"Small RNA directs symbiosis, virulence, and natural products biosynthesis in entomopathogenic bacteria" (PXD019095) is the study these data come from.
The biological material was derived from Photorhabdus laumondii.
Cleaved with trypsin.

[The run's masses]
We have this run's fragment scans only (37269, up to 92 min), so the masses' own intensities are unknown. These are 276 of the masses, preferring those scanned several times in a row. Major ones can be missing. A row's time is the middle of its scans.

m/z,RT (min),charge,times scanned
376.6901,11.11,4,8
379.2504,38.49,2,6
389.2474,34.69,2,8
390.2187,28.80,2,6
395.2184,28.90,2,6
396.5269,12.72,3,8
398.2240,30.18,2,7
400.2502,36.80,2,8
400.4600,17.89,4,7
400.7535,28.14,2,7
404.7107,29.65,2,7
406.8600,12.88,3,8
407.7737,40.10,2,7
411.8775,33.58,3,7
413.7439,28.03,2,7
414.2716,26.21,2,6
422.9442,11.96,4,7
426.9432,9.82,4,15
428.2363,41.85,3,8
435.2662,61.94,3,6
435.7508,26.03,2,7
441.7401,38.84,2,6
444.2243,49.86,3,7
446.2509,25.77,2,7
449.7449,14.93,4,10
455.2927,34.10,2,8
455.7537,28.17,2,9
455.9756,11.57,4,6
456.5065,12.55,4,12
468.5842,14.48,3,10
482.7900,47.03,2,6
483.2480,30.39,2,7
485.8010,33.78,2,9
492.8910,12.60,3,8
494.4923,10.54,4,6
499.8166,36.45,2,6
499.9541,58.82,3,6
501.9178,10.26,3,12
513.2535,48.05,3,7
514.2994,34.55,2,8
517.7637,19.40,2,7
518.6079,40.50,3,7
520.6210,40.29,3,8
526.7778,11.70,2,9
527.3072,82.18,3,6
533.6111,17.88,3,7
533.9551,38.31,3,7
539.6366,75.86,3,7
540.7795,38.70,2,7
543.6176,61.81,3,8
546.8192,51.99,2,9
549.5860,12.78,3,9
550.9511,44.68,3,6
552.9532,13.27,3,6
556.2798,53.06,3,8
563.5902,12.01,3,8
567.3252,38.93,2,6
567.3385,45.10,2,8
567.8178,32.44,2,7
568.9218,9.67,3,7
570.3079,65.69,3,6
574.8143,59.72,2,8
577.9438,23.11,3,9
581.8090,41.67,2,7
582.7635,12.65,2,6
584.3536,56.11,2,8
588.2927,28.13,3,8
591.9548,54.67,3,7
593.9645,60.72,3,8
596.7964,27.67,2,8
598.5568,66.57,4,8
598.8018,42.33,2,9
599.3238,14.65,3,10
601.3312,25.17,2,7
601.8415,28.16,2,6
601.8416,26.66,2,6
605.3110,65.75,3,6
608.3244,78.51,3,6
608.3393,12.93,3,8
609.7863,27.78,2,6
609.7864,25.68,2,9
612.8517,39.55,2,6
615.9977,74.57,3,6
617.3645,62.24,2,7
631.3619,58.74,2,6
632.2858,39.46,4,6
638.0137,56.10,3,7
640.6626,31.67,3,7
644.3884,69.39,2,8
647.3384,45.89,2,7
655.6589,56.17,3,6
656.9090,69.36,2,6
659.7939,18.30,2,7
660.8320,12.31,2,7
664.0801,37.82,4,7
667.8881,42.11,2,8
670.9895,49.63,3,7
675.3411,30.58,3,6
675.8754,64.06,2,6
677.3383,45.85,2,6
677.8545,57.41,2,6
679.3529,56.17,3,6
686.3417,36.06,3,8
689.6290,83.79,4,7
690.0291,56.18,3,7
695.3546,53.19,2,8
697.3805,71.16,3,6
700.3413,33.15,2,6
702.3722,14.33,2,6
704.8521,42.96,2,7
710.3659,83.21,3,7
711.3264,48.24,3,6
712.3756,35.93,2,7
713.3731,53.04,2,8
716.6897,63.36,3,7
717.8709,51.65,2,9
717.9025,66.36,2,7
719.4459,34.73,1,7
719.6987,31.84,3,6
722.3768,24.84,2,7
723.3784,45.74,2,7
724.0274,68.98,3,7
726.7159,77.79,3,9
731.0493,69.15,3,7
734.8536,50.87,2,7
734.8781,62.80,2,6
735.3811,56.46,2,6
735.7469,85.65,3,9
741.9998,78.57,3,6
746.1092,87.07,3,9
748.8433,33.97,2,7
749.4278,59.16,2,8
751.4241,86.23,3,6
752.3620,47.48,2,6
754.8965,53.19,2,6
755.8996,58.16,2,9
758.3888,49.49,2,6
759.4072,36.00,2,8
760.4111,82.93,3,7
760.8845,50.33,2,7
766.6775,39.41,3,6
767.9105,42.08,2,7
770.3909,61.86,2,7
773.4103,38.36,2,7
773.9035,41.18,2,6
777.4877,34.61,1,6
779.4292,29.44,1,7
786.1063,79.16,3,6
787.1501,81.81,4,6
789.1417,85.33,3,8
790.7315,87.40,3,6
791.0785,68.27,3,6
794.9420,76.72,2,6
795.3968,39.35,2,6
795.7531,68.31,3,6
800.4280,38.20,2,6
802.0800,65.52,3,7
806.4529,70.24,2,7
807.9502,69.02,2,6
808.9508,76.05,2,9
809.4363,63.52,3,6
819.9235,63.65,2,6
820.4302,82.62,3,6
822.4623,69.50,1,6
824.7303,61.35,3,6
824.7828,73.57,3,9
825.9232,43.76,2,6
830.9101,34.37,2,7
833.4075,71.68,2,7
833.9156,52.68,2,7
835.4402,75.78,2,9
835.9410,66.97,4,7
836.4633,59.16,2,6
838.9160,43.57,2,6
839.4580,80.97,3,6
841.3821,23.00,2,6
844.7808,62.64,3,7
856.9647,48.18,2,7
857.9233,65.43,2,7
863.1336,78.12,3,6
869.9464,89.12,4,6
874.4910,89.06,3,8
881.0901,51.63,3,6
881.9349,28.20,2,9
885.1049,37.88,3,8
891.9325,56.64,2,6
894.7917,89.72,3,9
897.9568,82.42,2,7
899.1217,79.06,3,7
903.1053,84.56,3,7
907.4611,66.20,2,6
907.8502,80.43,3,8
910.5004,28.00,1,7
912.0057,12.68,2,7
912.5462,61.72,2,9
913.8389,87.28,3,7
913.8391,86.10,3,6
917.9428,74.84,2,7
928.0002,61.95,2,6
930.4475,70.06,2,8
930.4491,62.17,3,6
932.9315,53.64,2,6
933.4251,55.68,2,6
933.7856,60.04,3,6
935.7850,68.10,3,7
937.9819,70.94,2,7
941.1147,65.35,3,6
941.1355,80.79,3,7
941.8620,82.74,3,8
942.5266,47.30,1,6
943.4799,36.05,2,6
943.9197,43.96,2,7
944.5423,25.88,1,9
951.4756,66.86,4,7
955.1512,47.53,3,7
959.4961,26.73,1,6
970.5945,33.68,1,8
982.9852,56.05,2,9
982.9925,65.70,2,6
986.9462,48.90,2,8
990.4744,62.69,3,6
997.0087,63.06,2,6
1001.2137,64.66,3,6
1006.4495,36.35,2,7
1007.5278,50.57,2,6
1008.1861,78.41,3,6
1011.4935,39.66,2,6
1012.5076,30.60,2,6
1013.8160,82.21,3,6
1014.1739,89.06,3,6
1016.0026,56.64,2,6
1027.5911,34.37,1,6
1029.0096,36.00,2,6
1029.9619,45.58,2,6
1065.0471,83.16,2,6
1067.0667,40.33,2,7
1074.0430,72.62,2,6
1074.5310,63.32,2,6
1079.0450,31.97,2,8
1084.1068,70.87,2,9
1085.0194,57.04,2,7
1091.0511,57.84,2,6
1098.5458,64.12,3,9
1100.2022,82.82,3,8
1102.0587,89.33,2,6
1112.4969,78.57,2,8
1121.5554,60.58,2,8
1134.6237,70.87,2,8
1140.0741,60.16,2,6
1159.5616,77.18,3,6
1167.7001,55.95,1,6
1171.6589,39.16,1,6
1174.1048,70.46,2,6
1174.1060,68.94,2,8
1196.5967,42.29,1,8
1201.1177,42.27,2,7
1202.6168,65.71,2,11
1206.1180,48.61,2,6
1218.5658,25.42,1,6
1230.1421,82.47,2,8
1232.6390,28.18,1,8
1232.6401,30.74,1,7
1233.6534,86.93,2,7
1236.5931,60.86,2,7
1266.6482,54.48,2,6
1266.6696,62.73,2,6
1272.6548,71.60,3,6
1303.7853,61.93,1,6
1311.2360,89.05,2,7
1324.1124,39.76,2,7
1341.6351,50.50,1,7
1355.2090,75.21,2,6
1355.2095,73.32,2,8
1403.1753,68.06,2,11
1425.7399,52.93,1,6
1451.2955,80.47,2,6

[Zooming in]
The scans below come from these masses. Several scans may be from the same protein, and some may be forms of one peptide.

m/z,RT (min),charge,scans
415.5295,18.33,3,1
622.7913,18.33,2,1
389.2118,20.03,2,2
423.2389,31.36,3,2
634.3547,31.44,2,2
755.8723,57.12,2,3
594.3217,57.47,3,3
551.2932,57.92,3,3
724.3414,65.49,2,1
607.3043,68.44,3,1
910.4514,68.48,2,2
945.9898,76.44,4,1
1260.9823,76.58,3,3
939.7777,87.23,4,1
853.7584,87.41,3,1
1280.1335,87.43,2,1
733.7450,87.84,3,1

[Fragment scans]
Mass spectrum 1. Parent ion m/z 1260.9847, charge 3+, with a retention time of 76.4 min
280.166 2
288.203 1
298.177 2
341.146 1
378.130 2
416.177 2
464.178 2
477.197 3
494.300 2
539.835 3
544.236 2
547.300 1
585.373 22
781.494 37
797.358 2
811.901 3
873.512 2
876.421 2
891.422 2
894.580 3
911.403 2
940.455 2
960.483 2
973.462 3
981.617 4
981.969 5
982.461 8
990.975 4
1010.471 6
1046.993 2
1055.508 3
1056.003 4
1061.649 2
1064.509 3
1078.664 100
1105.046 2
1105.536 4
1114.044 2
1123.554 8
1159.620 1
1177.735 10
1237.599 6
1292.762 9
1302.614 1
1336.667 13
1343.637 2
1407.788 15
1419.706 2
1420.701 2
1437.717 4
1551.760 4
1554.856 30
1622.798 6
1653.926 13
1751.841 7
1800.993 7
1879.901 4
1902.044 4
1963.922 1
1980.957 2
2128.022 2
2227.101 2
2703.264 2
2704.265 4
Best match: YDGQPVHNVLNVTNAEQTFVFDDVPSLPVPSLLR - 0.99
Source protein: Aminopeptidase N (pepN, A0A6L9JHA6)
Interpreted peaks: 288.203 y2, 585.373 y5, 781.494 y7, 894.580 y8, 981.617 y9, 1078.664 y10, 539.835 y10^2, 1177.735 y11, 1292.762 y12, 1407.788 y13, 1554.856 y14, 1653.926 y15, 1800.993 y16, 1902.044 y17, 464.178 b4, 797.358 b7, 911.403 b8, 1010.471 b9, 1123.554 b10, 1237.599 b11, 1336.667 b12, 1437.717 b13, 1551.760 b14, 1622.798 b15, 811.901 b15^2, 1751.841 b16, 876.421 b16^2, 1879.901 b17, 940.455 b17^2, 1980.957 b18, 990.975 b18^2, 2128.022 b19, 1064.509 b19^2, 2227.101 b20, 1114.044 b20^2, 1302.614 b23^2, 2703.264 b24, 1105.536 b10-H2O, 1419.706 b13-H2O, 1420.701 b13-NH3, 1963.922 b18-NH3, 981.969 b18-H2O^2, 982.461 b18-NH3^2, 1055.508 b19-H2O^2, 1056.003 b19-NH3^2, 1105.046 b20-H2O^2, 1343.637 b24-NH3^2, 280.166 PSL-H2O internal, 298.177 PSL internal, 378.130 FDD internal, 416.177 TNAE internal, 477.197 VFDD internal, 494.300 PSLPV internal, 547.300 PVHNV internal, 2704.265 b24 13C

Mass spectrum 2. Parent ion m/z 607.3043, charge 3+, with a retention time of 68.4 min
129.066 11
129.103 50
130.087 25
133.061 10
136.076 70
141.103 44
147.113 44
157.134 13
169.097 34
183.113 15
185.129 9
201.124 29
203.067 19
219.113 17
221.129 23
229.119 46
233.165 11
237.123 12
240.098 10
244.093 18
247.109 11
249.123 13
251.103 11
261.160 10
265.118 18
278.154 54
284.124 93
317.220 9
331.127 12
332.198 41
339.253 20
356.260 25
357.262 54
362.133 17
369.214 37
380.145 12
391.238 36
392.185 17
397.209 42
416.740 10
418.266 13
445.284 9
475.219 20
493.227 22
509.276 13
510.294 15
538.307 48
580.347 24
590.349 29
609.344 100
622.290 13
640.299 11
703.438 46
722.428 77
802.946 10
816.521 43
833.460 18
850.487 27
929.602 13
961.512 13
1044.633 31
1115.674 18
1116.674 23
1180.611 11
Best match: LDYTFSDQQLAFLMK - 0.99
Source protein: Aminopeptidase N (pepN, A0A6L9JHA6)
Interpreted peaks: 147.113 y1, 278.154 y2, 391.238 y3, 538.307 y4, 609.344 y5, 722.428 y6, 850.487 y7, 1180.611 y10, 229.119 b2, 392.185 b3, 493.227 b4, 640.299 b5, 129.103 y1-H2O, 130.087 y1-NH3, 833.460 y7-NH3, 961.512 y8-NH3, 475.219 b4-H2O, 622.290 b5-H2O, 201.124 a2, 157.134 LA-CO internal, 185.129 LA internal, 203.067 SD internal, 219.113 AF internal, 221.129 TF-CO internal, 233.165 FL-CO internal, 237.123 YT-CO internal, 244.093 DQ internal, 247.109 YT-H2O internal, 249.123 TF internal, 261.160 FL internal, 265.118 YT internal, 331.127 SDQ internal, 332.198 LAF internal, 362.133 DYT-H2O internal, 380.145 DYT internal, 445.284 LAFL internal, 136.076 Imm-Y

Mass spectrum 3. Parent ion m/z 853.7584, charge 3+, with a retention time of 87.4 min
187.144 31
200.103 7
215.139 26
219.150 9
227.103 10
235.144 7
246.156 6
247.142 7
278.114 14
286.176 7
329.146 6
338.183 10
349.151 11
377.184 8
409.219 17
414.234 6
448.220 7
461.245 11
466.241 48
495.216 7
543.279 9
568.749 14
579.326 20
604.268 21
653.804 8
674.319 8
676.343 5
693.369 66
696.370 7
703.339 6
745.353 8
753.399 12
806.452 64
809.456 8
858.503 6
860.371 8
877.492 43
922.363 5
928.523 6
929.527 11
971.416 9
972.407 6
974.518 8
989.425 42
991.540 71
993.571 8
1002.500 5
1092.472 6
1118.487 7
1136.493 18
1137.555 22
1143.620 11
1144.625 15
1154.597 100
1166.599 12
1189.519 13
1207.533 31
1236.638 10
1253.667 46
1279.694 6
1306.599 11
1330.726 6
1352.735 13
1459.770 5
Best match: TLAQEMADEFAVVYNAINIGAYR - 0.99
Source protein: Aminopeptidase N (pepN, A0A6L9JHA6)
Interpreted peaks: 338.183 y2, 409.219 y3, 466.241 y4, 579.326 y5, 693.369 y6, 806.452 y7, 877.492 y8, 991.540 y9, 1154.597 y10, 1253.667 y11, 1352.735 y12, 1137.555 y20^2, 215.139 b2, 286.176 b3, 414.234 b4, 543.279 b5, 674.319 b6, 745.353 b7, 989.425 b9, 1136.493 b10, 1207.533 b11, 1306.599 b12, 676.343 y6-NH3, 1236.638 y11-NH3, 971.416 b9-H2O, 972.407 b9-NH3, 1118.487 b10-H2O, 1189.519 b11-H2O, 187.144 a2, 200.103 AQ internal, 278.114 YN internal, 329.146 AQE internal, 349.151 YNA internal, 377.184 VYN internal, 448.220 VYNA internal

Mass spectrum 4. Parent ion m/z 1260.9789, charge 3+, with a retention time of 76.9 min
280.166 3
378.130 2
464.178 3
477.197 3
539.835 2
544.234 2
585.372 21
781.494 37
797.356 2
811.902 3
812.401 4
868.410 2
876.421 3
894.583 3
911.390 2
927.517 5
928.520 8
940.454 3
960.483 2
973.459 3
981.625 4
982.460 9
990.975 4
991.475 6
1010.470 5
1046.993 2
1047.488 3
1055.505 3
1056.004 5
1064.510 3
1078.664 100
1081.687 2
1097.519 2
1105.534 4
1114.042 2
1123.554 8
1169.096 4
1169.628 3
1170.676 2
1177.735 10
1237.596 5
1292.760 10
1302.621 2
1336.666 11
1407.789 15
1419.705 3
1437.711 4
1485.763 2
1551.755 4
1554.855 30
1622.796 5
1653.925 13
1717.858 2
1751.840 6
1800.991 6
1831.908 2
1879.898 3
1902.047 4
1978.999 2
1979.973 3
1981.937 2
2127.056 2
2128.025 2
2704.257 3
The same precursor as scan 1. The peaks in common include that scan's y10^2, y11, y12, y13, y14, y15, y16 and y17.
Best match: YDGQPVHNVLNVTNAEQTFVFDDVPSLPVPSLLR - 0.99
Source protein: Aminopeptidase N (pepN, A0A6L9JHA6)
Interpreted peaks: 585.372 y5, 781.494 y7, 894.583 y8, 1078.664 y10, 539.835 y10^2, 1177.735 y11, 1292.760 y12, 1407.789 y13, 1554.855 y14, 1653.925 y15, 1800.991 y16, 1902.047 y17, 464.178 b4, 797.356 b7, 1010.470 b9, 1123.554 b10, 1237.596 b11, 1336.666 b12, 1437.711 b13, 1551.755 b14, 1622.796 b15, 811.902 b15^2, 1751.840 b16, 876.421 b16^2, 1879.898 b17, 940.454 b17^2, 990.975 b18^2, 2128.025 b19, 1064.510 b19^2, 1114.042 b20^2, 1105.534 b10-H2O, 1419.705 b13-H2O, 982.460 b18-NH3^2, 1055.505 b19-H2O^2, 1056.004 b19-NH3^2, 378.130 FDD internal, 477.197 VFDD internal, 812.401 b15^2 13C, 991.475 b18^2 13C

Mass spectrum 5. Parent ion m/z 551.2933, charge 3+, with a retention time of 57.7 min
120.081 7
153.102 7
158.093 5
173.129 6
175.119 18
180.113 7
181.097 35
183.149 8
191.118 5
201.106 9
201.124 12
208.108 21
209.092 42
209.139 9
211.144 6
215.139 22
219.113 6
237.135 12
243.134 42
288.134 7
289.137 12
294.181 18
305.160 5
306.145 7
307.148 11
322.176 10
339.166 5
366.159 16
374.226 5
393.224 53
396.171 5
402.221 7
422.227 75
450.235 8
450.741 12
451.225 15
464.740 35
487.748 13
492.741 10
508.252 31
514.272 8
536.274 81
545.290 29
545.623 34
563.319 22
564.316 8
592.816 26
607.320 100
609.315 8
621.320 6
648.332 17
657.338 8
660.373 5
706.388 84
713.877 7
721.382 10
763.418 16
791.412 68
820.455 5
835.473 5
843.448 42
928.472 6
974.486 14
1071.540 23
Best match: QPIELPMHVVDAFR - 0.99
Source protein: Aminopeptidase N (pepN, A0A6L9JHA6)
Interpreted peaks: 175.119 y1, 393.224 y3, 508.252 y4, 607.320 y5, 706.388 y6, 843.448 y7, 422.227 y7^2, 974.486 y8, 487.748 y8^2, 1071.540 y9, 536.274 y9^2, 592.816 y10^2, 657.338 y11^2, 713.877 y12^2, 158.093 y1-NH3, 305.160 y2-NH3, 648.332 y11-H2O^2, 208.108 b2-H2O, 209.092 b2-NH3, 450.235 b4-H2O, 563.319 b5-H2O, 660.373 b6-H2O, 791.412 b7-H2O, 928.472 b8-H2O, 464.740 b8-H2O^2, 514.272 b9-H2O^2, 621.320 b11-H2O^2, 545.290 prec-H2O^3, 183.149 PI-CO internal, 191.118 AF-CO internal, 209.139 HV-CO internal, 211.144 PI internal, 215.139 IE-CO internal, 219.113 AF internal, 237.135 HV internal, 243.134 IE internal, 366.159 PMH internal, 451.225 HVVD internal, 120.081 Imm-F, 545.623 prec-H2O^3 13C, 564.316 b5-H2O 13C

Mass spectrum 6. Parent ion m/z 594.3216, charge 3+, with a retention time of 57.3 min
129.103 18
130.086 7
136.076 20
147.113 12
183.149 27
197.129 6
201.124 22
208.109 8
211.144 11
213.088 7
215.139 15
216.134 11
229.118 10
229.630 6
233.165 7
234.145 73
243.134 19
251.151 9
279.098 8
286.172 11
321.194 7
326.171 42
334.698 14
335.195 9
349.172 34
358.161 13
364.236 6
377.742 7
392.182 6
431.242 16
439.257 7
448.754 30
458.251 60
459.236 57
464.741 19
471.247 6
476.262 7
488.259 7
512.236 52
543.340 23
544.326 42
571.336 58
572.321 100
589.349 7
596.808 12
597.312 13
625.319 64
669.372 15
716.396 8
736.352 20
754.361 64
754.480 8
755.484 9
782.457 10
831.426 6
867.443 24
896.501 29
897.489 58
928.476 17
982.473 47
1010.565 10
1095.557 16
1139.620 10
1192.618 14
Best match: QPLHIPLDIELYDSK - 0.99
Source protein: Aminopeptidase N (pepN, A0A6L9JHA6)
Interpreted peaks: 147.113 y1, 234.145 y2, 349.172 y3, 512.236 y4, 625.319 y5, 754.361 y6, 867.443 y7, 982.473 y8, 1095.557 y9, 1192.618 y10, 596.808 y10^2, 476.262 b4, 589.349 b5, 129.103 y1-H2O, 130.086 y1-NH3, 216.134 y2-H2O, 736.352 y6-H2O, 208.109 b2-H2O, 321.194 b3-H2O, 458.251 b4-H2O, 459.236 b4-NH3, 229.630 b4-H2O^2, 571.336 b5-H2O, 572.321 b5-NH3, 286.172 b5-H2O^2, 669.372 b6-NH3, 334.698 b6-H2O^2, 782.457 b7-NH3, 896.501 b8-H2O, 897.489 b8-NH3, 448.754 b8-H2O^2, 1010.565 b9-NH3, 1139.620 b10-NH3, 183.149 PL-CO internal, 201.124 LD-CO internal, 211.144 PL internal, 215.139 IE-CO internal, 229.118 LD internal, 243.134 IE internal, 251.151 LH internal, 279.098 YD internal, 326.171 PLD internal, 358.161 DIE internal, 364.236 LHI internal, 392.182 LYD internal, 439.257 IPLD internal, 471.247 LDIE internal, 136.076 Imm-Y, 335.195 b6-H2O^2 13C, 597.312 y10^2 13C

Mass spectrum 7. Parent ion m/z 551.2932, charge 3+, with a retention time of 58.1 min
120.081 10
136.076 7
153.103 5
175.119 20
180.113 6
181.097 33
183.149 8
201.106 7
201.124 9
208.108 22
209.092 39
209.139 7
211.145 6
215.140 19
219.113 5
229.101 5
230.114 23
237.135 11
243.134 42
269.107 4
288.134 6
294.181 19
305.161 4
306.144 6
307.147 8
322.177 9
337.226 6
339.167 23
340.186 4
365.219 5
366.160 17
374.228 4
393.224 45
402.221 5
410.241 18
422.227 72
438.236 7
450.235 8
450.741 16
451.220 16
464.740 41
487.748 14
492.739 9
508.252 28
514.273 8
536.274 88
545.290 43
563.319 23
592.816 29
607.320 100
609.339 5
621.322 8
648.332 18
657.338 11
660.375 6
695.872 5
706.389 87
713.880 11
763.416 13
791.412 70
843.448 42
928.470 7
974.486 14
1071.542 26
The same precursor as scan 5 and at about the same time. Shared peaks include that scan's y7^2, y8, y8^2, y9, y9^2, y10^2, y11^2 and y12^2.
Best match: QPIELPMHVVDAFR - 0.99
Source protein: Aminopeptidase N (pepN, A0A6L9JHA6)
Interpreted peaks: 175.119 y1, 393.224 y3, 508.252 y4, 607.320 y5, 706.389 y6, 843.448 y7, 422.227 y7^2, 974.486 y8, 487.748 y8^2, 1071.542 y9, 536.274 y9^2, 592.816 y10^2, 657.338 y11^2, 713.880 y12^2, 305.161 y2-NH3, 648.332 y11-H2O^2, 208.108 b2-H2O, 209.092 b2-NH3, 450.235 b4-H2O, 451.220 b4-NH3, 563.319 b5-H2O, 660.375 b6-H2O, 791.412 b7-H2O, 928.470 b8-H2O, 464.740 b8-H2O^2, 514.273 b9-H2O^2, 621.322 b11-H2O^2, 545.290 prec-H2O^3, 183.149 PI-CO internal, 201.106 PM-CO internal, 209.139 HV-CO internal, 211.145 PI internal, 215.140 IE-CO internal, 219.113 AF internal, 229.101 PM internal, 237.135 HV internal, 243.134 IE internal, 269.107 MH internal, 322.177 PIE-H2O internal, 340.186 PIE internal, 366.160 PMH internal, 120.081 Imm-F

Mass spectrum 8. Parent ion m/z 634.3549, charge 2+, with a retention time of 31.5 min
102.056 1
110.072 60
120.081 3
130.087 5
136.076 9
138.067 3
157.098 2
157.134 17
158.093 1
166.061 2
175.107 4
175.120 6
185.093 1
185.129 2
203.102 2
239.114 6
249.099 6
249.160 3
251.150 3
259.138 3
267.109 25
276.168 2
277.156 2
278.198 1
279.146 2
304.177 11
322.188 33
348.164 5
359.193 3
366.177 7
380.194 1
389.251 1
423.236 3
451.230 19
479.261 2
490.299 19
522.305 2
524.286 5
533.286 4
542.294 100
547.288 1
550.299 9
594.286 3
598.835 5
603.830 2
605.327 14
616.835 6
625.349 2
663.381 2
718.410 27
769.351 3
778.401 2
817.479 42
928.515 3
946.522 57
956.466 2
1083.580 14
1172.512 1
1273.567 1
Best match: AIHEVLDTITR - 0.99
Source protein: Aminopeptidase N (pepN, A0A6L9JHA6)
Interpreted peaks: 175.120 y1, 276.168 y2, 389.251 y3, 490.299 y4, 605.327 y5, 718.410 y6, 817.479 y7, 946.522 y8, 1083.580 y9, 542.294 y9^2, 598.835 y10^2, 185.129 b2, 322.188 b3, 451.230 b4, 550.299 b5, 663.381 b6, 158.093 y1-NH3, 259.138 y2-NH3, 928.515 y8-H2O, 533.286 y9-H2O^2, 304.177 b3-H2O, 157.134 a2, 423.236 a4, 522.305 a5, 625.349 prec-H2O^2, 239.114 HE-CO internal, 249.099 HE-H2O internal, 251.150 IH internal, 267.109 HE internal, 348.164 HEV-H2O internal, 366.177 HEV internal, 380.194 IHE internal, 479.261 IHEV internal, 102.056 Imm-E, 110.072 Imm-H

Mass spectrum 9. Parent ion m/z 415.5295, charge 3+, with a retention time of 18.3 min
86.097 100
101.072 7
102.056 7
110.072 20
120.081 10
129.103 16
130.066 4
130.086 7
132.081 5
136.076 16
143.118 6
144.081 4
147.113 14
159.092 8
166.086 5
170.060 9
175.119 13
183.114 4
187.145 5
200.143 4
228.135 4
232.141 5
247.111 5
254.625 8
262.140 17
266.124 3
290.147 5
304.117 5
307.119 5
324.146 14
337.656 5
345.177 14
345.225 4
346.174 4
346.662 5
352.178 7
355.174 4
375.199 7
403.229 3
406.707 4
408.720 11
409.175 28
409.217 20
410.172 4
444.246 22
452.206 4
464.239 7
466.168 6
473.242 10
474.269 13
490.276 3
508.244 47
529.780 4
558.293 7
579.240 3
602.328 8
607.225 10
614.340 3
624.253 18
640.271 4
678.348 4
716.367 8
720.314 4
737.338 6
Best match: WHQDGLVM(+15.99)DK - 0.99
Source protein: Aminopeptidase N (pepN, A0A6L9JHA6)
Interpreted peaks: 147.113 y1, 262.140 y2, 409.175 y3, 508.244 y4, 254.625 y4^2, 678.348 y6, 324.146 b2, 452.206 b3, 624.253 b5, 737.338 b6, 129.103 y1-H2O, 130.086 y1-NH3, 345.177 y3-CH4SO, 444.246 y4-CH4SO, 607.225 b5-NH3, 304.117 b5-NH3^2, 720.314 b6-NH3, 247.111 VM(+15.99) internal, 266.124 HQ internal, 86.097 Imm-L/I, 101.072 Imm-Q, 110.072 Imm-H, 159.092 Imm-W, 410.172 y3 13C

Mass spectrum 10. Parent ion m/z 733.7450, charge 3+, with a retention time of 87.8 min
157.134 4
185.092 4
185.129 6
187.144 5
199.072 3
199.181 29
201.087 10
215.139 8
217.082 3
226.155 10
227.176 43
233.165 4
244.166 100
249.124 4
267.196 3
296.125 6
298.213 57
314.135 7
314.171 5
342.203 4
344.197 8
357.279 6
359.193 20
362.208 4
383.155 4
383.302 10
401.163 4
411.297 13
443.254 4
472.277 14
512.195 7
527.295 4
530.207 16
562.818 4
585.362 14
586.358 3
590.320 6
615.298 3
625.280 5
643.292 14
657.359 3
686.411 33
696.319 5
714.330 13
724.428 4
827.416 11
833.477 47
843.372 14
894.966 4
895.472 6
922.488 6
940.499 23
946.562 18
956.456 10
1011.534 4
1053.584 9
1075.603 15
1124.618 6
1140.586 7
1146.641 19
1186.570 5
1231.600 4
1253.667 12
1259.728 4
Best match: ILALPSESEIAELFTIIDPK - 0.99
Source protein: Aminopeptidase N (pepN, A0A6L9JHA6)
Interpreted peaks: 244.166 y2, 359.193 y3, 472.277 y4, 585.362 y5, 686.411 y6, 833.477 y7, 946.562 y8, 1075.603 y9, 1146.641 y10, 1259.728 y11, 894.966 y16^2, 227.176 b2, 298.213 b3, 411.297 b4, 724.428 b7, 940.499 b9, 1053.584 b10, 1124.618 b11, 1253.667 b12, 226.155 y2-H2O, 922.488 b9-H2O, 199.181 a2, 383.302 a4, 157.134 LA-CO internal, 185.092 PS internal, 185.129 LA internal, 187.144 TI-CO internal, 199.072 SE-H2O internal, 201.087 AE internal, 215.139 TI internal, 217.082 SE internal, 249.124 FT internal, 296.125 PSE-H2O internal, 314.135 PSE internal, 314.171 EIA internal, 342.203 IID internal, 344.197 LFT-H2O internal, 362.208 LFT internal, 401.163 PSES internal, 443.254 TIID internal, 530.207 PSESE internal, 643.292 PSESEI internal, 586.358 y5 13C, 895.472 y16^2 13C

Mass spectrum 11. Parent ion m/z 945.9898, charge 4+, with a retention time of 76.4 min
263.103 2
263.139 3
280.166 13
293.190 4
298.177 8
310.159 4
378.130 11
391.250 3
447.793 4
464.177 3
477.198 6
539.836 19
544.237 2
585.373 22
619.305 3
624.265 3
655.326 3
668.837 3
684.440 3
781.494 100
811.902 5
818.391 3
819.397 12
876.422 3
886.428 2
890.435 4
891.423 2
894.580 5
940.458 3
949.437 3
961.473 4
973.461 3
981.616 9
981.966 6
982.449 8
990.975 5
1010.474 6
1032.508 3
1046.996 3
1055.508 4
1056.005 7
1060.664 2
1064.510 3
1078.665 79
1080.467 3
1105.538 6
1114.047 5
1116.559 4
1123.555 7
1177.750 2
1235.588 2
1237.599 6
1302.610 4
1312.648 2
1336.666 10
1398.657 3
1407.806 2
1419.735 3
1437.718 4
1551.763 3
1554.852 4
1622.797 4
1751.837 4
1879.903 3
The same neutral mass as scan 1, in a different charge state and at about the same time. The peaks in common include scan 1's b23^2, y5, y7, y8, y9, y10, y10^2 and y14.
Best match: YDGQPVHNVLNVTNAEQTFVFDDVPSLPVPSLLR - 0.99
Source protein: Aminopeptidase N (pepN, A0A6L9JHA6)
Interpreted peaks: 585.373 y5, 293.190 y5^2, 684.440 y6, 781.494 y7, 391.250 y7^2, 894.580 y8, 447.793 y8^2, 981.616 y9, 1078.665 y10, 539.836 y10^2, 1554.852 y14, 464.177 b4, 1010.474 b9, 1123.555 b10, 1237.599 b11, 619.305 b11^2, 1336.666 b12, 668.837 b12^2, 1437.718 b13, 1551.763 b14, 1622.797 b15, 811.902 b15^2, 1751.837 b16, 876.422 b16^2, 1879.903 b17, 940.458 b17^2, 990.975 b18^2, 1064.510 b19^2, 1114.047 b20^2, 1302.610 b23^2, 1105.538 b10-H2O, 981.966 b18-H2O^2, 1055.508 b19-H2O^2, 1056.005 b19-NH3^2, 263.103 FD internal, 280.166 PSL-H2O internal, 298.177 PSL internal, 378.130 FDD internal, 477.198 VFDD internal
Apparently also in the isolation window: GNPTVEAEVHLEGGFVGLAAAPSGASTGSR, charge 3, m/z 946.81; its peaks: 819.397 y9, 890.435 y10, 961.473 y11, 1032.508 y12

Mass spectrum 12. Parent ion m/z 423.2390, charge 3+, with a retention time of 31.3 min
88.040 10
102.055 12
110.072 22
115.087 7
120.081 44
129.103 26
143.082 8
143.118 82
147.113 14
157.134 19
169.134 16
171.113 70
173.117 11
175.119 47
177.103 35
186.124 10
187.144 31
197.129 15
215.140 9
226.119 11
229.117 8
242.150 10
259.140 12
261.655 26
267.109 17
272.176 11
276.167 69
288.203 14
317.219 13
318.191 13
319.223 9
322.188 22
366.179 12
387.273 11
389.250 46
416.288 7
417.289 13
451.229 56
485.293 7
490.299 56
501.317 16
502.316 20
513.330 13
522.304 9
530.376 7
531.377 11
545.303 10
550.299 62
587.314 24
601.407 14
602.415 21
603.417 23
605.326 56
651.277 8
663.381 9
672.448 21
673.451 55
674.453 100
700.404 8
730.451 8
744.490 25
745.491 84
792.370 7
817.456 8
Same neutral mass as scan 8, at another charge and at about the same time. Recurring here: scan 8's b4, b5, b6, y1, y2, y3, y4 and y5.
Best match: AIHEVLDTITR - 0.99
Source protein: Aminopeptidase N (pepN, A0A6L9JHA6)
Interpreted peaks: 175.119 y1, 276.167 y2, 389.250 y3, 490.299 y4, 605.326 y5, 322.188 b3, 451.229 b4, 226.119 b4^2, 550.299 b5, 663.381 b6, 259.140 y2-NH3, 186.124 y3-H2O^2, 587.314 y5-H2O, 700.404 y6-H2O, 157.134 a2, 522.304 a5, 366.179 HEV internal, 88.040 Imm-D, 102.055 Imm-E, 110.072 Imm-H

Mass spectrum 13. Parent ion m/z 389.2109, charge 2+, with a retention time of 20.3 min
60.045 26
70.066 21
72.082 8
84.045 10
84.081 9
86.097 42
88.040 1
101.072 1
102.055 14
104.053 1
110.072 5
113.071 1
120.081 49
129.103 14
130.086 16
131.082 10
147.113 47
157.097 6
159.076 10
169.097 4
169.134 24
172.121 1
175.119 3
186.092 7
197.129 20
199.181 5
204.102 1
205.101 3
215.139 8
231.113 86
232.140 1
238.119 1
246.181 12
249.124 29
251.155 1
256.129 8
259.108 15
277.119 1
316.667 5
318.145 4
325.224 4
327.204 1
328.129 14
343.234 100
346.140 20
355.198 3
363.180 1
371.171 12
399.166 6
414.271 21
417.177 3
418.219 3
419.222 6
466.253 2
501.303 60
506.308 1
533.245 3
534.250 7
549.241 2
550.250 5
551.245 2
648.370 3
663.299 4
Best match: EFSAPVK - 0.99
Source protein: Aminopeptidase N (pepN, A0A6L9JHA6)
Interpreted peaks: 147.113 y1, 246.181 y2, 343.234 y3, 414.271 y4, 501.303 y5, 251.155 y5^2, 648.370 y6, 277.119 b2, 129.103 y1-H2O, 130.086 y1-NH3, 325.224 y3-H2O, 259.108 b2-H2O, 346.140 b3-H2O, 417.177 b4-H2O, 102.055 a1, 249.124 a2, 131.082 SA-CO internal, 159.076 SA internal, 169.097 AP internal, 169.134 PV-CO internal, 197.129 PV internal, 238.119 SAP-H2O internal, 256.129 SAP internal, 355.198 SAPV internal, 60.045 Imm-S, 70.066 Imm-P, 72.082 Imm-V, 84.045 Imm-E-H2O, 84.081 Imm-K-NH3, 120.081 Imm-F

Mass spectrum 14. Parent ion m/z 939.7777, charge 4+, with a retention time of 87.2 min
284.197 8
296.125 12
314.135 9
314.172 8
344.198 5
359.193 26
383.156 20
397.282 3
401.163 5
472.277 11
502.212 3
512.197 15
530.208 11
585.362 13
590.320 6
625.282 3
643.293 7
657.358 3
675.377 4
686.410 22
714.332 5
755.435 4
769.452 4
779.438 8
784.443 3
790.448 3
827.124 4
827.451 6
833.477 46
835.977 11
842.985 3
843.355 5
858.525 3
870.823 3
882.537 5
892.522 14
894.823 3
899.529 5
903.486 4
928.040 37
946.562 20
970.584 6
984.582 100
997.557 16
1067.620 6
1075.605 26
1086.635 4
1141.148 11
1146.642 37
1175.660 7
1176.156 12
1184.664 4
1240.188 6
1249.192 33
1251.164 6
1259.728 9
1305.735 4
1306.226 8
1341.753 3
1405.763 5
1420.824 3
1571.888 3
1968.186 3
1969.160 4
Against scan 10, this peptide measures about 1556.87 Da heavier. Shared peaks include scan 10's y4, y5, y6, y7, y8, y9, y10 and y11.
Best match: AVLLDKEIDPALAAHILALPSESEIAELFTIIDPK - 0.99
Source protein: Aminopeptidase N (pepN, A0A6L9JHA6)
Interpreted peaks: 359.193 y3, 472.277 y4, 585.362 y5, 686.410 y6, 833.477 y7, 946.562 y8, 1075.605 y9, 1146.642 y10, 1259.728 y11, 284.197 b3, 397.282 b4, 769.452 b7, 882.537 b8, 997.557 b9, 779.438 b15^2, 835.977 b16^2, 892.522 b17^2, 928.040 b18^2, 984.582 b19^2, 1141.148 b22^2, 1184.664 b23^2, 1249.192 b24^2, 1305.735 b25^2, 870.823 b25^3, 1405.763 b27^2, 1067.620 b21-H2O^2, 1175.660 b23-H2O^2, 1176.156 b23-NH3^2, 1240.188 b24-H2O^2, 296.125 PSE-H2O internal, 314.135 PSE internal, 314.172 EIA internal, 401.163 PSES internal, 530.208 PSESE internal, 643.293 PSESEI internal, 1306.226 b25^2 13C

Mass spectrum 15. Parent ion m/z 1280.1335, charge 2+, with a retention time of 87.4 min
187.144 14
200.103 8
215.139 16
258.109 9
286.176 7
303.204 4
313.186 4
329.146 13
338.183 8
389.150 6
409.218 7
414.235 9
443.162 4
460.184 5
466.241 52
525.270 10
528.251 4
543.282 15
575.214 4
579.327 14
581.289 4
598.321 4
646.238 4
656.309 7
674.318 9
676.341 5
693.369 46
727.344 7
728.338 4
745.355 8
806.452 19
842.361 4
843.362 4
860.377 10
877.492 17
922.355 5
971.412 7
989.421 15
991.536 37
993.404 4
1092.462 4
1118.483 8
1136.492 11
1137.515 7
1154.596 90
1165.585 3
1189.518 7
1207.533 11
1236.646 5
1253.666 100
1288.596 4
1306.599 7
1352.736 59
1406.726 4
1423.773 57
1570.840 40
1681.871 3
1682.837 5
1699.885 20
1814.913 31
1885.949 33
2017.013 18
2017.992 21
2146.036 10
The same neutral mass as scan 3, at another charge and at about the same time. Shared peaks include scan 3's y5, y6, y7, y8, y9, y10, y11 and y12.
Best match: TLAQEMADEFAVVYNAINIGAYR - 0.99
Source protein: Aminopeptidase N (pepN, A0A6L9JHA6)
Interpreted peaks: 338.183 y2, 409.218 y3, 466.241 y4, 579.327 y5, 693.369 y6, 806.452 y7, 877.492 y8, 991.536 y9, 1154.596 y10, 1253.666 y11, 1352.736 y12, 1423.773 y13, 1570.840 y14, 1699.885 y15, 1814.913 y16, 1885.949 y17, 2146.036 y19, 215.139 b2, 286.176 b3, 414.235 b4, 543.282 b5, 674.318 b6, 745.355 b7, 860.377 b8, 989.421 b9, 1136.492 b10, 1207.533 b11, 1306.599 b12, 676.341 y6-NH3, 1236.646 y11-NH3, 1681.871 y15-H2O, 525.270 b5-H2O, 656.309 b6-H2O, 727.344 b7-H2O, 843.362 b8-NH3, 971.412 b9-H2O, 1118.483 b10-H2O, 1189.518 b11-H2O, 1288.596 b12-H2O, 187.144 a2, 200.103 AQ internal, 258.109 QE internal, 313.186 LAQ internal, 329.146 AQE internal, 389.150 QEM internal, 460.184 AQEM internal, 728.338 b7-H2O 13C

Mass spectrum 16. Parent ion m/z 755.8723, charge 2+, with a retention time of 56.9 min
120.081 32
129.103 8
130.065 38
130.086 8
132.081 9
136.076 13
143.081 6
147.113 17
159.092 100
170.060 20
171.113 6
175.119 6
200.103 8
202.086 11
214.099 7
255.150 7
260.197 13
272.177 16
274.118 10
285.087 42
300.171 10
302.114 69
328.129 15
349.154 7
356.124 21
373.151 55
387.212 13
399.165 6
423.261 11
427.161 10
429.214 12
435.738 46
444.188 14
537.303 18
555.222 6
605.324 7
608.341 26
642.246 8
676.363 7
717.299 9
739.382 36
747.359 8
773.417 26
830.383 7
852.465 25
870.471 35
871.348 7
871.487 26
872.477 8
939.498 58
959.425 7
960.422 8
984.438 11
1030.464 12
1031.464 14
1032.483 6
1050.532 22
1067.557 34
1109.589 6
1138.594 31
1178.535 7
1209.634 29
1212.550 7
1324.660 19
Best match: WDAAQSLMANYIK - 0.99
Source protein: Aminopeptidase N (pepN, A0A6L9JHA6)
Interpreted peaks: 147.113 y1, 260.197 y2, 423.261 y3, 537.303 y4, 608.341 y5, 739.382 y6, 852.465 y7, 939.498 y8, 1067.557 y9, 1138.594 y10, 1209.634 y11, 605.324 y11^2, 1324.660 y12, 302.114 b2, 373.151 b3, 444.188 b4, 129.103 y1-H2O, 130.086 y1-NH3, 1050.532 y9-NH3, 555.222 b5-NH3, 274.118 a2, 747.359 prec-NH3^2, 143.081 AA internal, 200.103 AQ internal, 349.154 ANY internal, 136.076 Imm-Y, 159.092 Imm-W

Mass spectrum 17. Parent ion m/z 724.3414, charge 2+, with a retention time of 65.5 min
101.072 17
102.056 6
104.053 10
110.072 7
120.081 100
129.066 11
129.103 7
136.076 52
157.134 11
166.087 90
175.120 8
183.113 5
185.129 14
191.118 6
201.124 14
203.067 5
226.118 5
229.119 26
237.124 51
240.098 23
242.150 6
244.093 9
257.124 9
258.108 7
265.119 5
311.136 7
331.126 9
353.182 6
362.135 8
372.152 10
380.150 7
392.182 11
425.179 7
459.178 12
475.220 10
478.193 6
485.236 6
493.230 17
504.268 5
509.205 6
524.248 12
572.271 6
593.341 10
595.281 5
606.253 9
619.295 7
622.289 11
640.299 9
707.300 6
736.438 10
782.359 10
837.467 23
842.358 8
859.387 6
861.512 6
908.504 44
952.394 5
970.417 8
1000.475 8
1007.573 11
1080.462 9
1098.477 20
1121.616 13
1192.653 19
Relative to scan 2, the neutral mass is about 372.22 Da lighter. Recurring here: scan 2's b2, b3, b4 and b5. Moved by the same mass: that scan's y4 to 166.087 (y1 here), y5 to 237.124 (y2 here).
Best match: LDYTFSDQQLAF - 0.99
Source protein: Aminopeptidase N (pepN, A0A6L9JHA6)
Interpreted peaks: 166.087 y1, 237.124 y2, 229.119 b2, 392.182 b3, 493.230 b4, 640.299 b5, 842.358 b7, 970.417 b8, 1098.477 b9, 475.220 b4-H2O, 622.289 b5-H2O, 1080.462 b9-H2O, 201.124 a2, 157.134 LA-CO internal, 185.129 LA internal, 203.067 SD internal, 242.150 QL internal, 244.093 DQ internal, 257.124 QQ internal, 265.119 YT internal, 331.126 SDQ internal, 362.135 DYT-H2O internal, 372.152 DQQ internal, 380.150 DYT internal, 459.178 SDQQ internal, 478.193 FSDQ internal, 485.236 DQQL internal, 101.072 Imm-Q, 120.081 Imm-F, 136.076 Imm-Y

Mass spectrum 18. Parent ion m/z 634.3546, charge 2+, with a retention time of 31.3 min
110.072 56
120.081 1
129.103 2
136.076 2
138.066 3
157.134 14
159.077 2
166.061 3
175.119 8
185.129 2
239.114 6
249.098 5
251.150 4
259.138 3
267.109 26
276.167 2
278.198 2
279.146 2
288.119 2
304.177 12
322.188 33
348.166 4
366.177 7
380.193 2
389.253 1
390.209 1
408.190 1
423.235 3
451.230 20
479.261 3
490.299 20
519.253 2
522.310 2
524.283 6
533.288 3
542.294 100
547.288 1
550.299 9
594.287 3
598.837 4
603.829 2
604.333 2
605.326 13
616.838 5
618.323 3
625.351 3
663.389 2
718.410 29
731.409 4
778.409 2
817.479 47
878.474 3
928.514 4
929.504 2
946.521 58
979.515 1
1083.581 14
Same neutral mass as scan 12, at another charge and at about the same time. Recurring here: scan 12's b4, b5, b6, y1, y2, y3, y4 and y5.
Best match: AIHEVLDTITR - 0.99
Source protein: Aminopeptidase N (pepN, A0A6L9JHA6)
Interpreted peaks: 175.119 y1, 276.167 y2, 389.253 y3, 490.299 y4, 605.326 y5, 718.410 y6, 817.479 y7, 946.521 y8, 1083.581 y9, 542.294 y9^2, 598.837 y10^2, 185.129 b2, 322.188 b3, 451.230 b4, 550.299 b5, 663.389 b6, 778.409 b7, 259.138 y2-NH3, 928.514 y8-H2O, 929.504 y8-NH3, 533.288 y9-H2O^2, 304.177 b3-H2O, 157.134 a2, 423.235 a4, 522.310 a5, 625.351 prec-H2O^2, 239.114 HE-CO internal, 249.098 HE-H2O internal, 251.150 IH internal, 267.109 HE internal, 348.166 HEV-H2O internal, 366.177 HEV internal, 380.193 IHE internal, 479.261 IHEV internal, 110.072 Imm-H

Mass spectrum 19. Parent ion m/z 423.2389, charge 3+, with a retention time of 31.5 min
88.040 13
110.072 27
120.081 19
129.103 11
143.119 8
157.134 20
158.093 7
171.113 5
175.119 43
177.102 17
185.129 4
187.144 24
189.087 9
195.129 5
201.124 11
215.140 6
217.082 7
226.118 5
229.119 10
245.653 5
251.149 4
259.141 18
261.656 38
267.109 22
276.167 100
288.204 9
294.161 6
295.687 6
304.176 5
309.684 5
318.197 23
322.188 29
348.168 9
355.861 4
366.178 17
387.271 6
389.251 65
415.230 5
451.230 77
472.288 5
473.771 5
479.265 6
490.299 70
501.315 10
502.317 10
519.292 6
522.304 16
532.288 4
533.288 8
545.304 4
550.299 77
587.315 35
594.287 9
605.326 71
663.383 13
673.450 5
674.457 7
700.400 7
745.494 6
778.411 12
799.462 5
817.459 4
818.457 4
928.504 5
Same neutral mass as scan 18, in a different charge state and at about the same time. The peaks in common include scan 18's b5, b6, b7, y1, y2, y3, y4 and y5.
Best match: AIHEVLDTITR - 0.99
Source protein: Aminopeptidase N (pepN, A0A6L9JHA6)
Interpreted peaks: 175.119 y1, 276.167 y2, 389.251 y3, 195.129 y3^2, 490.299 y4, 245.653 y4^2, 605.326 y5, 185.129 b2, 322.188 b3, 451.230 b4, 226.118 b4^2, 550.299 b5, 663.383 b6, 778.411 b7, 158.093 y1-NH3, 259.141 y2-NH3, 472.288 y4-H2O, 587.315 y5-H2O, 294.161 y5-H2O^2, 700.400 y6-H2O, 799.462 y7-H2O, 928.504 y8-H2O, 533.288 y9-H2O^2, 304.176 b3-H2O, 532.288 b5-H2O, 157.134 a2, 522.304 a5, 187.144 TI-CO internal, 189.087 DT-CO internal, 201.124 EV-CO internal, 215.140 TI internal, 217.082 DT internal, 229.119 EV internal, 251.149 IH internal, 267.109 HE internal, 348.168 HEV-H2O internal, 366.178 HEV internal, 479.265 IHEV internal, 88.040 Imm-D, 110.072 Imm-H

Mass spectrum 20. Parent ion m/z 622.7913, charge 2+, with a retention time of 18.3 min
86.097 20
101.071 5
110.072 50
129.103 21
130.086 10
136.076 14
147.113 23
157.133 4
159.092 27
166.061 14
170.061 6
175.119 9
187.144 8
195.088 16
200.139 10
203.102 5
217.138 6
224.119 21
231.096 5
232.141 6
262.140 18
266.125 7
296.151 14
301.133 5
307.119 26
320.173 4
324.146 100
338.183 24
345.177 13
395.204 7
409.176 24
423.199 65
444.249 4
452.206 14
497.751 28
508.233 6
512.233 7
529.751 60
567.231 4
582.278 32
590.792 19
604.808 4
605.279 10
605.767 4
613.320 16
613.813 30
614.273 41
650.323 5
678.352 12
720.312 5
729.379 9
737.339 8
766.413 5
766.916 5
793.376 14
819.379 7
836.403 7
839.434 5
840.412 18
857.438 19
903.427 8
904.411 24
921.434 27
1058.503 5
Same neutral mass as scan 9, in a different charge state and at about the same time. Recurring here: that scan's b2, b3, b6, y1, y2, y3 and y6.
Best match: WHQDGLVM(+15.99)DK - 0.99
Source protein: Aminopeptidase N (pepN, A0A6L9JHA6)
Interpreted peaks: 147.113 y1, 262.140 y2, 409.176 y3, 678.352 y6, 793.376 y7, 921.434 y8, 1058.503 y9, 529.751 y9^2, 324.146 b2, 452.206 b3, 567.231 b4, 737.339 b6, 836.403 b7, 129.103 y1-H2O, 130.086 y1-NH3, 345.177 y3-CH4SO, 444.249 y4-CH4SO, 729.379 y7-CH4SO, 857.438 y8-CH4SO, 903.427 y8-H2O, 904.411 y8-NH3, 497.751 y9-CH4SO^2, 720.312 b6-NH3, 819.379 b7-NH3, 296.151 a2, 590.792 prec-CH4SO^2, 614.273 prec-NH3^2, 266.125 HQ internal, 86.097 Imm-L/I, 101.071 Imm-Q, 110.072 Imm-H, 159.092 Imm-W

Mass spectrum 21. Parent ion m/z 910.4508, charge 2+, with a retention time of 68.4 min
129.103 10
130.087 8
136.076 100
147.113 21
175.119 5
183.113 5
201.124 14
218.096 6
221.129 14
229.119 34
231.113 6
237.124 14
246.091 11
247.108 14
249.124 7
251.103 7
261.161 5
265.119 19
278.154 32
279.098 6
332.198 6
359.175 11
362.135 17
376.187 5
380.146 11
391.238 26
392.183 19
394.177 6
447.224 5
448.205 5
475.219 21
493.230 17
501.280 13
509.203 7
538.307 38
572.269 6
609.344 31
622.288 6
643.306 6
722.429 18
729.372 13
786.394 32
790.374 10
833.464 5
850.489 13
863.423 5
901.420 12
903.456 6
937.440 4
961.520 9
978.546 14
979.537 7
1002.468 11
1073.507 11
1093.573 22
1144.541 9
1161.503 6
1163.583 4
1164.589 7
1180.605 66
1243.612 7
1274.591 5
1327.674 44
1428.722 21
The same neutral mass as scan 2, at another charge and at about the same time. Recurring here: scan 2's y1, y2, y3, y4, y5, y6, y7 and y10.
Best match: LDYTFSDQQLAFLMK - 0.99
Source protein: Aminopeptidase N (pepN, A0A6L9JHA6)
Interpreted peaks: 147.113 y1, 278.154 y2, 391.238 y3, 538.307 y4, 609.344 y5, 722.429 y6, 850.489 y7, 978.546 y8, 1093.573 y9, 1180.605 y10, 1327.674 y11, 1428.722 y12, 229.119 b2, 392.183 b3, 493.230 b4, 129.103 y1-H2O, 130.087 y1-NH3, 833.464 y7-NH3, 961.520 y8-NH3, 1163.583 y10-NH3, 475.219 b4-H2O, 622.288 b5-H2O, 201.124 a2, 221.129 TF-CO internal, 231.113 TF-H2O internal, 237.124 YT-CO internal, 247.108 YT-H2O internal, 249.124 TF internal, 251.103 DY-CO internal, 261.161 FL internal, 265.119 YT internal, 279.098 DY internal, 332.198 LAF internal, 362.135 DYT-H2O internal, 380.146 DYT internal, 136.076 Imm-Y, 979.537 y8 13C

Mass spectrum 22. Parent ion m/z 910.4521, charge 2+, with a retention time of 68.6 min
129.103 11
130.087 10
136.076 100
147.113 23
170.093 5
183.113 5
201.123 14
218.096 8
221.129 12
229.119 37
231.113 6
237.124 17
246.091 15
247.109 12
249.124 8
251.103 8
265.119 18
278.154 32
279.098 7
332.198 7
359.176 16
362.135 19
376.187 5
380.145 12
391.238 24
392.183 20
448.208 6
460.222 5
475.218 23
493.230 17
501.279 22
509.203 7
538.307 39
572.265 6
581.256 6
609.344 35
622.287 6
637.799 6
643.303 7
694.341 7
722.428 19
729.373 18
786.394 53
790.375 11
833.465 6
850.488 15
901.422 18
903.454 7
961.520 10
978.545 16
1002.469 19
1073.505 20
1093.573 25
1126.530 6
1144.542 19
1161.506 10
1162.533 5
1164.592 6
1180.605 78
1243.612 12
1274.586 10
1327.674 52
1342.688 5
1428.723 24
Same neutral mass as scan 2, at another charge and at about the same time. Recurring here: scan 2's y1, y2, y3, y4, y5, y6, y7 and y10.
Best match: LDYTFSDQQLAFLMK - 0.99
Source protein: Aminopeptidase N (pepN, A0A6L9JHA6)
Interpreted peaks: 147.113 y1, 278.154 y2, 391.238 y3, 538.307 y4, 609.344 y5, 722.428 y6, 850.488 y7, 978.545 y8, 1093.573 y9, 1180.605 y10, 1327.674 y11, 1428.723 y12, 229.119 b2, 392.183 b3, 493.230 b4, 129.103 y1-H2O, 130.087 y1-NH3, 833.465 y7-NH3, 961.520 y8-NH3, 475.218 b4-H2O, 622.287 b5-H2O, 201.123 a2, 221.129 TF-CO internal, 231.113 TF-H2O internal, 237.124 YT-CO internal, 247.109 YT-H2O internal, 249.124 TF internal, 251.103 DY-CO internal, 265.119 YT internal, 279.098 DY internal, 332.198 LAF internal, 362.135 DYT-H2O internal, 380.145 DYT internal, 136.076 Imm-Y
Apparently also in the isolation window: NMITGAAQMDGAILVVAATDGPMPQTR, charge 3, m/z 910.45; its peaks: 246.091 b2, 359.176 b3, 460.222 b4, 501.279 y4, 729.373 y6, 786.394 y7, 901.422 y8, 1002.469 y9, 1073.505 y10, 1144.542 y11, 1161.506 b12, 1243.612 y12, 1274.586 b13, 1342.688 y13

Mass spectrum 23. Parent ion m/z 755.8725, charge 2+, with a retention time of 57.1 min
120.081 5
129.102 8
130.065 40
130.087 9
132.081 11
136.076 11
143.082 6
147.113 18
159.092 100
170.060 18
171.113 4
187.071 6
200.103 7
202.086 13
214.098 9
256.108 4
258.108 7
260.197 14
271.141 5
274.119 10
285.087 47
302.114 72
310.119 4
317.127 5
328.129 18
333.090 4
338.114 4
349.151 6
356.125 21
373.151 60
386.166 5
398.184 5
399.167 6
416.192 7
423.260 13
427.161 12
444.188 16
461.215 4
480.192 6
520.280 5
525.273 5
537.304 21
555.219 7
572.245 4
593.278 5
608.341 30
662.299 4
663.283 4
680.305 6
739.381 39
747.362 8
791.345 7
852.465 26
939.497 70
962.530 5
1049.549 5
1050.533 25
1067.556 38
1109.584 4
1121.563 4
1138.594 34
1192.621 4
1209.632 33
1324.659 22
The same precursor as scan 16 and at about the same time. The peaks in common include that scan's y5, y6, y7, y8, y9, y10, y11 and y12.
Best match: WDAAQSLMANYIK - 0.99
Source protein: Aminopeptidase N (pepN, A0A6L9JHA6)
Interpreted peaks: 147.113 y1, 260.197 y2, 423.260 y3, 537.304 y4, 608.341 y5, 739.381 y6, 852.465 y7, 939.497 y8, 1067.556 y9, 1138.594 y10, 1209.632 y11, 1324.659 y12, 302.114 b2, 373.151 b3, 444.188 b4, 572.245 b5, 129.102 y1-H2O, 130.087 y1-NH3, 520.280 y4-NH3, 1049.549 y9-H2O, 1050.533 y9-NH3, 525.273 y9-H2O^2, 1121.563 y10-NH3, 555.219 b5-NH3, 274.119 a2, 416.192 a4, 747.362 prec-NH3^2, 143.082 AA internal, 187.071 DA internal, 200.103 AQ internal, 258.108 DAA internal, 271.141 AAQ internal, 317.127 MAN internal, 349.151 ANY internal, 386.166 DAAQ internal, 480.192 MANY internal, 136.076 Imm-Y, 159.092 Imm-W

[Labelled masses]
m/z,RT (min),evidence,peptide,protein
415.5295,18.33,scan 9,WHQDGLVM(+15.99)DK,pepN
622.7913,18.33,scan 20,WHQDGLVM(+15.99)DK,pepN
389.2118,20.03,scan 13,EFSAPVK,pepN
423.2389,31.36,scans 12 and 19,AIHEVLDTITR,pepN
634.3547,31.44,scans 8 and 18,AIHEVLDTITR,pepN
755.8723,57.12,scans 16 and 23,WDAAQSLMANYIK,pepN
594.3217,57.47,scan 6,QPLHIPLDIELYDSK,pepN
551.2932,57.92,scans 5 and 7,QPIELPMHVVDAFR,pepN
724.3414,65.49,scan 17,LDYTFSDQQLAF,pepN
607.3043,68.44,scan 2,LDYTFSDQQLAFLMK,pepN
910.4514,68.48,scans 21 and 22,LDYTFSDQQLAFLMK,pepN
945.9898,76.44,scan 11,YDGQPVHNVLNVTNAEQTFVFDDVPSLPVPSLLR,pepN
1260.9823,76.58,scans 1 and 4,YDGQPVHNVLNVTNAEQTFVFDDVPSLPVPSLLR,pepN
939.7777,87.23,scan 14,AVLLDKEIDPALAAHILALPSESEIAELFTIIDPK,pepN
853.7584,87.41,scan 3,TLAQEMADEFAVVYNAINIGAYR,pepN
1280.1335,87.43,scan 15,TLAQEMADEFAVVYNAINIGAYR,pepN
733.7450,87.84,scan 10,ILALPSESEIAELFTIIDPK,pepN

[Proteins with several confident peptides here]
- Scans 1, 2, 3, 4, 5, 6, 7, 8, 9, 10, 11, 12, 13, 14, 15, 16, 17, 18, 19, 20, 21, 22 and 23: 12 peptides of Aminopeptidase N (pepN, A0A6L9JHA6). These scans cover residues 479-493, 501-556, 565-577, 587-669 and 739-748 of its 870 residues.